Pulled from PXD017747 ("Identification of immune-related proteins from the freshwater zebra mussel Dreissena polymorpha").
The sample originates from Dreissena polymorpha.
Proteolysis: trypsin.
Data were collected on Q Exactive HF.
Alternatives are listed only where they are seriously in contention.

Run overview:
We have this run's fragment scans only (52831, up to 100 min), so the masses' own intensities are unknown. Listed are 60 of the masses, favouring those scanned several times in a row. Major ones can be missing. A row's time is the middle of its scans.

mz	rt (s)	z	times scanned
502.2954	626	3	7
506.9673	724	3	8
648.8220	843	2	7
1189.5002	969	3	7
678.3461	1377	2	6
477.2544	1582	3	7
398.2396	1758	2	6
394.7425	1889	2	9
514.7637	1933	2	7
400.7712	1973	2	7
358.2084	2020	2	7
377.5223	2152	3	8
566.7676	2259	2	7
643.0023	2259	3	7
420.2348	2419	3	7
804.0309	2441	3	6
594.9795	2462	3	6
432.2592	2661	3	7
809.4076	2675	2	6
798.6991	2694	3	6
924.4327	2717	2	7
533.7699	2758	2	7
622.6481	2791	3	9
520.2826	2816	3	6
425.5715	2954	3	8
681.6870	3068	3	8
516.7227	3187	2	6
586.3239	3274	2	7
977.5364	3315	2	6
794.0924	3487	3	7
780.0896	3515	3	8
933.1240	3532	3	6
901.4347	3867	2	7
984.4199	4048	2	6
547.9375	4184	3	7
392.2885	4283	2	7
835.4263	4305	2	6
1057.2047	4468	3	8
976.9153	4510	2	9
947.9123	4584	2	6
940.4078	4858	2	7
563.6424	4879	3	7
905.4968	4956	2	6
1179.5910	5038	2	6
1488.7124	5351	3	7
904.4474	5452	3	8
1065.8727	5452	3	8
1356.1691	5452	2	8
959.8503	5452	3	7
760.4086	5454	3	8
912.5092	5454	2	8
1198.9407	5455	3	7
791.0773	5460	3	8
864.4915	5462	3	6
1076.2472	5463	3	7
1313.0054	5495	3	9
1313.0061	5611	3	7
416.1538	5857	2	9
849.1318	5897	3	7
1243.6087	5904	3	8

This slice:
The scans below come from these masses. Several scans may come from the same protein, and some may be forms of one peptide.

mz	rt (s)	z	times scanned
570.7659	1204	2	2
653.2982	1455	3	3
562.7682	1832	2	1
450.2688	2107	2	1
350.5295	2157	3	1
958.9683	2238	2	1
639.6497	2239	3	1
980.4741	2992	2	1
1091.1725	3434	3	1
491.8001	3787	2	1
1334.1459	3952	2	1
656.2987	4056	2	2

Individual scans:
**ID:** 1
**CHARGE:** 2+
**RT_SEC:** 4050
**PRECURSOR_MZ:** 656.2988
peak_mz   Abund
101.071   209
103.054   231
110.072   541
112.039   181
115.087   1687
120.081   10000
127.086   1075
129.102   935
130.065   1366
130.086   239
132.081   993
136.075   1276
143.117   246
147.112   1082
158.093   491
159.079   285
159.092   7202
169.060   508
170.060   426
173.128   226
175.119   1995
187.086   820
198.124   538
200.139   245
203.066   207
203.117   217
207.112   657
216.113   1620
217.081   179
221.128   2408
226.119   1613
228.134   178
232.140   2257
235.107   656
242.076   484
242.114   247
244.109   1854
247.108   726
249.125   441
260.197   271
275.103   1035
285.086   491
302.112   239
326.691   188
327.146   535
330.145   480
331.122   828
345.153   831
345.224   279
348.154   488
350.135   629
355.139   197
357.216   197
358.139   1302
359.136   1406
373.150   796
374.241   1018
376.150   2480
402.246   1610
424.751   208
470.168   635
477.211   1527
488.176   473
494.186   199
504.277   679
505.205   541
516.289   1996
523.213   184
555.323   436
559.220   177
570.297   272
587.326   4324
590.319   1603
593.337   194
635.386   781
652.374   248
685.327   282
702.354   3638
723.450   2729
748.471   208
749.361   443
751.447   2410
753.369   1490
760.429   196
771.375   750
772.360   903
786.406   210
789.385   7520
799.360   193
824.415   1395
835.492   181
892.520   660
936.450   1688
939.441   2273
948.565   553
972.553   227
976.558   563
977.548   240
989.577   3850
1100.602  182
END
Identified fragments:
y1 +K 147.112
y2 +I 260.197
y3 +N 374.241
y5 +SE 590.319
y6 +Y 753.369
y7 +A 824.415
y8 +D 939.441
b3 +(ac)-SGW 373.150
b4 +D 488.176
b5 +A 559.220
y1-H2O 129.102
y1-NH3 130.086
y3-NH3 357.216
b2-H2O 169.060
b3-H2O 355.139
b4-H2O 470.168
a2 159.079
a3 345.153
internal-SEN 331.122
internal-DAY 350.135
internal-GWD 359.136
internal-YSEN 494.186
immonium Y 136.075
immonium W 159.092
Potential peptides:
1) (ac)-SGWDAYSENIK	confident, 99%
Source protein: Profilin (DPMN_138957, A0A9D4G4V5)
Probable second peptide in the scan: GLVREPVPQPGSIYLLAR (3+), giving y1 175.119, b5 555.323, y5 635.386, b6 652.374, y6 748.471, b7 751.447, y8 892.520, b9 976.558, y9 989.577

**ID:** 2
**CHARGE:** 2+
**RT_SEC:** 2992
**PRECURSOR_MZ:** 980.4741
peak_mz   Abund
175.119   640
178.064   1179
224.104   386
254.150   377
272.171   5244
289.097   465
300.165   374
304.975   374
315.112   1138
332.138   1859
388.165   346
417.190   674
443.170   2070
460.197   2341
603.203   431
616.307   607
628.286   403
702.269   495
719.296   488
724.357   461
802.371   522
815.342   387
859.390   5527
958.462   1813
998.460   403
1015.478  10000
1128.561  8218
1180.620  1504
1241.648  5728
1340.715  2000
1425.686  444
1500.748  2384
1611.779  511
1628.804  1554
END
Identified fragments:
y1 +R 175.119
y2 +P 272.171
y5 +QSE 616.307
y7 +GE 802.371
y8 +G 859.390
y9 +V 958.462
y10 +G 1015.478
y11 +I 1128.561
y12 +I 1241.648
y13 +V 1340.715
y14 +C(cam) 1500.748
y15 +Q 1628.804
b2 +C(cam)K(carb) 332.138
b3 +Q 460.197
b5 +C(cam)V 719.296
y10-NH3 998.460
y15-NH3 1611.779
b2-NH3 315.112
b3-NH3 443.170
b4-NH3 603.203
b5-NH3 702.269
internal-QC(cam) 289.097
internal-K(carb)Q 300.165
internal-QC(cam)V 388.165
Potential peptides:
1) C(cam)K(carb)QC(cam)VIIGVGGEQSEPR	probable, 90%
Source protein: Profilin (DPMN_138957, A0A9D4G4V5)

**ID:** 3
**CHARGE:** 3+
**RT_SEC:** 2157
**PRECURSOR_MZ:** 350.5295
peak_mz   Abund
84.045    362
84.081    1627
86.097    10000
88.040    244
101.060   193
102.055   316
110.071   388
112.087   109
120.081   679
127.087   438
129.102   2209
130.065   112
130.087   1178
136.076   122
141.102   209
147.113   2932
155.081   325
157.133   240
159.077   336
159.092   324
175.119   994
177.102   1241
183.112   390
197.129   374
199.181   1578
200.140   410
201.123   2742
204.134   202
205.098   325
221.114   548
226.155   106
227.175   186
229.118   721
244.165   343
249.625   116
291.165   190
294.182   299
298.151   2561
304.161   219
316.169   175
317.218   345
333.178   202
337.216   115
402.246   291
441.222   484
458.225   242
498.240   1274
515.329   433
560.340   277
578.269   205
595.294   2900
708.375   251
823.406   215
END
Identified fragments:
y1 +R 175.119
y2 +E 304.161
y3 +H 441.222
y3++ 221.114
y4 +G 498.240
y4++ 249.625
y5 +P 595.294
y5++ 298.151
y6 +L 708.375
y7 +D 823.406
b2 +LI 227.175
y5-NH3 578.269
a2 199.181
internal-PG-CO 127.087
internal-PG 155.081
internal-ID-CO 201.123
internal-ID 229.118
immonium E-H2O 84.045
immonium L/I 86.097
immonium D 88.040
immonium E 102.055
immonium H 110.071
immonium R-NH3 112.087
Potential peptides:
1) LIDLPGHER	confident, 99%
Source protein: Signal recognition particle receptor subunit beta (DPMN_129425, A0A9D4H4N2)

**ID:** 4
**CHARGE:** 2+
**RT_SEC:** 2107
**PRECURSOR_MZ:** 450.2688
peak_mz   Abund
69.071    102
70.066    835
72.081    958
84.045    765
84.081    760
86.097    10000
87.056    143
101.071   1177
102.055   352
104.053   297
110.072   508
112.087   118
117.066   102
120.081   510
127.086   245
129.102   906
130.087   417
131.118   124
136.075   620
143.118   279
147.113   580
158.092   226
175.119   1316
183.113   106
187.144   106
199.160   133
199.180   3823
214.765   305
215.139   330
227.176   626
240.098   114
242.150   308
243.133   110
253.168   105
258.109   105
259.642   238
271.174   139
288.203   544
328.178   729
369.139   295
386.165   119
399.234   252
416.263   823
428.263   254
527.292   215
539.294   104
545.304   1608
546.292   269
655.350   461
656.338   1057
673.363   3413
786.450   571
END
Identified fragments:
y1 +R 175.119
y2 +L 288.203
y3 +Q 416.263
y4 +E 545.304
y5 +Q 673.363
y6 +L 786.450
b2 +LL 227.176
y1-NH3 158.092
y2-NH3 271.174
y3-NH3 399.234
y4-H2O 527.292
y5-H2O 655.350
y5-NH3 656.338
y5-H2O++ 328.178
a2 199.180
internal-QE-H2O 240.098
internal-LQ 242.150
internal-QE 258.109
internal-QEQ 386.165
immonium E-H2O 84.045
immonium L/I 86.097
immonium Q 101.071
immonium E 102.055
immonium R-NH3 112.087
Potential peptides:
1) LLQEQLR	probable, 95%
Source protein: Uncharacterized protein (DPMN_057567, A0A9D4C0E1)

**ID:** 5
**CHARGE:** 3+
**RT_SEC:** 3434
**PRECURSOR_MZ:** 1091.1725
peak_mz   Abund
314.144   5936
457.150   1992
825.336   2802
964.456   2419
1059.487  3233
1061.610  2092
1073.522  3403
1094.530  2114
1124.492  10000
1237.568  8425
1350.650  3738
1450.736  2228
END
Identified fragments:
y10 964.456
y11 +C(cam) 1124.492
y12 +I 1237.568
y13 +I 1350.650
b20++ 1073.522
b5-H2O 457.150
Potential peptides:
1) EGAGC(cam)GETVFANDQKQQVIIC(cam)DDSTGTLAGK isolated at M+2	unlikely, 35%
2) EGAGC(cam)GETVFAN(deam)DQKQQVIIC(cam)DDSTGTLAGK isolated at M+1	unlikely, 10%
Deamidation and a 13C precursor both add about 1 Da.
Source protein: Profilin (DPMN_138957, A0A9D4G4V5), if the peptide is right

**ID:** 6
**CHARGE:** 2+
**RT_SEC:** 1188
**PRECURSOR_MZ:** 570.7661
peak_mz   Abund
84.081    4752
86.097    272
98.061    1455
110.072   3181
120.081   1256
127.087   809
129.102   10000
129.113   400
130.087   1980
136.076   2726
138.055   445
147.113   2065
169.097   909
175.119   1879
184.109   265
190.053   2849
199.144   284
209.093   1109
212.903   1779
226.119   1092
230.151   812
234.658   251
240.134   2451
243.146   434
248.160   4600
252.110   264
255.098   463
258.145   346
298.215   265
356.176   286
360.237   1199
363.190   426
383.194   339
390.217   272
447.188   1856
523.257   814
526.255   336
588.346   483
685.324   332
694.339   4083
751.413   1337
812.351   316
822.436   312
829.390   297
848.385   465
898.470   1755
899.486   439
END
Identified fragments:
y1 +K 147.113
y2 +T 248.160
y3 +D 363.190
y4 +Y 526.255
y6 +PA 694.339
y7 +K 822.436
b1 +(ac)-M(ox) 190.053
b3 +EK 447.188
y1-H2O 129.102
y1-NH3 130.087
y2-H2O 230.151
b2-CH4SO 255.098
b3-CH4SO 383.194
immonium K-NH3 84.081
immonium Y 136.076
Potential peptides:
1) (ac)-M(ox)EKPAYDTK	confident, 99%
Source protein: Uncharacterized protein (DPMN_108409, A0A9D4K8Q1)

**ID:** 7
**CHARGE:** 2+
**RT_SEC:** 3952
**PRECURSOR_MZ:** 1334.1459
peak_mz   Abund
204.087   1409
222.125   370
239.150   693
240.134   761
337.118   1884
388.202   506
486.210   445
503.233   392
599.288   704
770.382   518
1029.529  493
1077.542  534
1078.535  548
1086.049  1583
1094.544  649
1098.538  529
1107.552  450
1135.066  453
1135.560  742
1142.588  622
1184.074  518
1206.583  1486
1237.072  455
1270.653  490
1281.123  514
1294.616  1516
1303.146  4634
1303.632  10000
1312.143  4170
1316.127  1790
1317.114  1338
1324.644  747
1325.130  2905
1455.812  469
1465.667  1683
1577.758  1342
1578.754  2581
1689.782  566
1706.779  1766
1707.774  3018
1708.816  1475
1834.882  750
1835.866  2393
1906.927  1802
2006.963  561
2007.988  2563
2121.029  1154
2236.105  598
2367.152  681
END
Identified fragments: no ion series assigned
Potential peptides: unidentified

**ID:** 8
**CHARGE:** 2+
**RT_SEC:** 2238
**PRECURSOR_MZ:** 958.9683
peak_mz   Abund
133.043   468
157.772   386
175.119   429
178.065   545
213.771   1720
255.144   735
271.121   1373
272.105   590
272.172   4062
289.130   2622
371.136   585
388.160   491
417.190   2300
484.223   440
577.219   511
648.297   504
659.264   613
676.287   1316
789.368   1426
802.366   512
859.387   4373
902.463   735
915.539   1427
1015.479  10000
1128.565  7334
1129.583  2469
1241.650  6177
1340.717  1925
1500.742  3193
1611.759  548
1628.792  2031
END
Against scan 2, this peptide measures about 43.01 Da lighter. Recurring here: scan 2's y7, y8, y10, y11, y12, y13, y14 and y15. Moved by the same mass: scan 2's b2 to 289.130, b3 to 417.190, b5 to 676.287.
Identified fragments:
y1 +R 175.119
y2 +P 272.172
y7 802.366
y8 +G 859.387
y10 +GV 1015.479
y11 +I 1128.565
y12 +I 1241.650
y13 +V 1340.717
y14 +C(cam) 1500.742
y15 +Q 1628.792
b2 +C(cam)K 289.130
b3 +Q 417.190
b4 +C(cam) 577.219
b5 +V 676.287
b6 +I 789.368
b7 +I 902.463
y2-NH3 255.144
y15-NH3 1611.759
b2-H2O 271.121
b2-NH3 272.105
b5-NH3 659.264
a1 133.043
a5 648.297
Potential peptides:
1) C(cam)KQC(cam)VIIGVGGEQSEPR	confident, 99%
Source protein: Profilin (DPMN_138957, A0A9D4G4V5)

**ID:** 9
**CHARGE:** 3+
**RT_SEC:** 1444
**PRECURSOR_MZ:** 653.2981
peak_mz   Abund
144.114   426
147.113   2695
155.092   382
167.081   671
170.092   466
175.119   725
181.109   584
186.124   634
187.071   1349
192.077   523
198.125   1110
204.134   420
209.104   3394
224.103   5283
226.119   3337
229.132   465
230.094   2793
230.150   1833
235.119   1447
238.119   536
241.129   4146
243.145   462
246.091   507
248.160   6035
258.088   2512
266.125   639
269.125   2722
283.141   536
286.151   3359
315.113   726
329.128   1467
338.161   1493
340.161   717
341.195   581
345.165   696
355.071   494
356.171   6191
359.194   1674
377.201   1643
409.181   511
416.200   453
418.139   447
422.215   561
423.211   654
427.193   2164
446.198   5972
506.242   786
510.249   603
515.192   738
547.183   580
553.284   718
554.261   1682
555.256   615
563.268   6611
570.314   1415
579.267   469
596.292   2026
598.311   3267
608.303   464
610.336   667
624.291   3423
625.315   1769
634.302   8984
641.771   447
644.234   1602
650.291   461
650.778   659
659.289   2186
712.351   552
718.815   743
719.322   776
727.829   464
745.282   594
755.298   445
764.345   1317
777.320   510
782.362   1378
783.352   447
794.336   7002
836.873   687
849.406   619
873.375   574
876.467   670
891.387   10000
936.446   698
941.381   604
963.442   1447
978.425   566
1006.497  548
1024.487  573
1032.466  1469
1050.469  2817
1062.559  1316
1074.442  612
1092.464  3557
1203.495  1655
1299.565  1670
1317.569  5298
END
Identified fragments: no ion series assigned
Potential peptides: no confident match

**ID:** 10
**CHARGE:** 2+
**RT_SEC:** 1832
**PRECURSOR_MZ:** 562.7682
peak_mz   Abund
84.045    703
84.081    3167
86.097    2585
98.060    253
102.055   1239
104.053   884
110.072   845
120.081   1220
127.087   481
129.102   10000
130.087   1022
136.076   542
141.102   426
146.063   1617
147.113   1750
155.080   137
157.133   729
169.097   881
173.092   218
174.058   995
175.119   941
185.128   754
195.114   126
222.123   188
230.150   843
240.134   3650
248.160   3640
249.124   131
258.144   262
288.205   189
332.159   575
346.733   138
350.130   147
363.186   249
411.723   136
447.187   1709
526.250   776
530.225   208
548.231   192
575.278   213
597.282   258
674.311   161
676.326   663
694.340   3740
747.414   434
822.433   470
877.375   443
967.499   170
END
Relative to scan 6, this peptide measures about 16.00 Da lighter. Shared peaks include that scan's y1, y2, y3, y4, y6 and y7. Shifted by that mass: that scan's b1 to 174.058.
Identified fragments:
y1 +K 147.113
y2 +T 248.160
y3 +D 363.186
y4 +Y 526.250
y5 +A 597.282
y6 +P 694.340
y7 +K 822.433
y7++ 411.723
b1 +(ac)-M 174.058
b7 877.375
y1-H2O 129.102
y1-NH3 130.087
y2-H2O 230.150
y6-H2O 676.326
a1 146.063
internal-PAY 332.159
internal-PAYD 447.187
internal-PAYDT 548.231
immonium E-H2O 84.045
immonium K-NH3 84.081
immonium E 102.055
immonium M 104.053
immonium Y 136.076
Potential peptides:
1) (ac)-MEKPAYDTK	confident, 99%
Source protein: Uncharacterized protein (DPMN_108409, A0A9D4K8Q1)

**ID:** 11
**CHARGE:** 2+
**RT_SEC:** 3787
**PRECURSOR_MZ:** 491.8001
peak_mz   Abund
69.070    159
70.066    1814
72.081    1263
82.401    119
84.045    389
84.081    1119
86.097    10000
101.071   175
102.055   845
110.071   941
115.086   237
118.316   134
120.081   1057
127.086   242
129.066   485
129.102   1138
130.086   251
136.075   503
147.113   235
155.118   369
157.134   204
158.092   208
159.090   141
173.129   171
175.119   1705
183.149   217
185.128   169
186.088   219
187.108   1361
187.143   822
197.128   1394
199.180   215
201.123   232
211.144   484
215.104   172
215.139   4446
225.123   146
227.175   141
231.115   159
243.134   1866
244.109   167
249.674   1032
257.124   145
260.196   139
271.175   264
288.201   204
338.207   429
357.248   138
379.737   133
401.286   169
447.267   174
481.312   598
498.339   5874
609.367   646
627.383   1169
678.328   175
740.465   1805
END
Identified fragments:
y1 +R 175.119
y2 +I 288.201
y3 +L 401.286
y4 +P 498.339
y4++ 249.674
y5 +E 627.383
y6 +L 740.465
b2 +EI 243.134
y1-NH3 158.092
y2-NH3 271.175
y4-NH3 481.312
y5-H2O 609.367
b2-H2O 225.123
b3-H2O 338.207
a1 102.055
a2 215.139
internal-PL-CO 183.149
internal-IL-CO 199.180
internal-PL 211.144
internal-IL 227.175
immonium P 70.066
immonium E-H2O 84.045
immonium L/I 86.097
Potential peptides:
1) EILEPLIR	confident, 99%
Source protein: Amine oxidase (DPMN_093190, A0A9D4L2I5)

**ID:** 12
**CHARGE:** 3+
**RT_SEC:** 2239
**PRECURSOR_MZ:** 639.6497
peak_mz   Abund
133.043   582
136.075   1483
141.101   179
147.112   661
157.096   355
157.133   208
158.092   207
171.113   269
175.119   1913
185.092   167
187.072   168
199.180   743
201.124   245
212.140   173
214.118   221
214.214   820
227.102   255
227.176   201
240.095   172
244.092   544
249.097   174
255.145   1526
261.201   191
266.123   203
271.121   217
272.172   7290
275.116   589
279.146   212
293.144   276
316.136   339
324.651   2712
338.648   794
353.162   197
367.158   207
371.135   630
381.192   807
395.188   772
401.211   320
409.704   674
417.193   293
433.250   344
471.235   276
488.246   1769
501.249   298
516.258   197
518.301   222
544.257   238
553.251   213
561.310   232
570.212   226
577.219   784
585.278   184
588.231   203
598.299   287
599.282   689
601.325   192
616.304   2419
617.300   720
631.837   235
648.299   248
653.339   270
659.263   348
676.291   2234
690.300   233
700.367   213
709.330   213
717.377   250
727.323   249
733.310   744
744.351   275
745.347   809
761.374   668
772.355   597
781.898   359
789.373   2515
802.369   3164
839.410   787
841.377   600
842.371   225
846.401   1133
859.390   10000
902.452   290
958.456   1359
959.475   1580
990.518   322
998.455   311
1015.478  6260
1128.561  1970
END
The same neutral mass as scan 8, at another charge and at about the same time. Recurring here: that scan's b6, b7, y1, y2, y7, y8, y10 and y11.
Identified fragments:
y1 +R 175.119
y2 +P 272.172
y3 +E 401.211
y4 +S 488.246
y5 +Q 616.304
y6 +E 745.347
y7 +G 802.369
y8 +G 859.390
y9 +V 958.456
y10 +G 1015.478
y11 +I 1128.561
b3 +C(cam)KQ 417.193
b4 +C(cam) 577.219
b5 +V 676.291
b5++ 338.648
b6 +I 789.373
b6++ 395.188
b7 +I 902.452
b8 +G 959.475
y1-NH3 158.092
y2-NH3 255.145
y5-H2O 598.299
y5-NH3 599.282
y8-H2O 841.377
y8-NH3 842.371
y10-NH3 998.455
b2-H2O 271.121
b5-NH3 659.263
b6-NH3 772.355
b8-H2O++ 471.235
a1 133.043
a6 761.374
internal-GV 157.096
internal-IG 171.113
internal-GE 187.072
internal-II-CO 199.180
internal-GVG 214.118
internal-EP 227.102
internal-II 227.176
internal-GGE 244.092
internal-QC(cam)VI 501.249
internal-KQC(cam)V 516.258
Potential peptides:
1) C(cam)KQC(cam)VIIGVGGEQSEPR	confident, 99%
Source protein: Profilin (DPMN_138957, A0A9D4G4V5)

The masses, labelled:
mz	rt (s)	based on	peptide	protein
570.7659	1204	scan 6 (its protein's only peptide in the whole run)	(ac)-M(ox)EKPAYDTK	Uncharacterized protein (A0A9D4K8Q1) (rests on one peptide)
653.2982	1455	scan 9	not assigned	-
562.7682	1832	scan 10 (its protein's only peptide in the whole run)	(ac)-MEKPAYDTK	Uncharacterized protein (A0A9D4K8Q1) (rests on one peptide)
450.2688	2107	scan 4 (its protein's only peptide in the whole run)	LLQEQLR	Uncharacterized protein (A0A9D4C0E1) (rests on one peptide)
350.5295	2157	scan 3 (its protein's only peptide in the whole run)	LIDLPGHER	Signal recognition particle receptor subunit beta (A0A9D4H4N2) (rests on one peptide)
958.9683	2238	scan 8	C(cam)KQC(cam)VIIGVGGEQSEPR	Profilin (A0A9D4G4V5)
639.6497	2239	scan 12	C(cam)KQC(cam)VIIGVGGEQSEPR	Profilin (A0A9D4G4V5)
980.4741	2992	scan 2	C(cam)K(carb)QC(cam)VIIGVGGEQSEPR	Profilin (A0A9D4G4V5)
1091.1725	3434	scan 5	EGAGC(cam)GETVFANDQKQQVIIC(cam)DDSTGTLAGK isolated at M+2 (only a guess)	Profilin (A0A9D4G4V5), if the peptide is right
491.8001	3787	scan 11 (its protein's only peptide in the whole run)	EILEPLIR	Amine oxidase (A0A9D4L2I5) (rests on one peptide)
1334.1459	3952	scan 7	not assigned	-
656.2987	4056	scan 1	(ac)-SGWDAYSENIK	Profilin (A0A9D4G4V5)

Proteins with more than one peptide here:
- Scans 1, 2, 8 and 12: 2 peptides of Profilin (DPMN_138957, A0A9D4G4V5). These scans cover residues 2-12 and 96-112 of its 130 residues. Scan 5 may belong here too.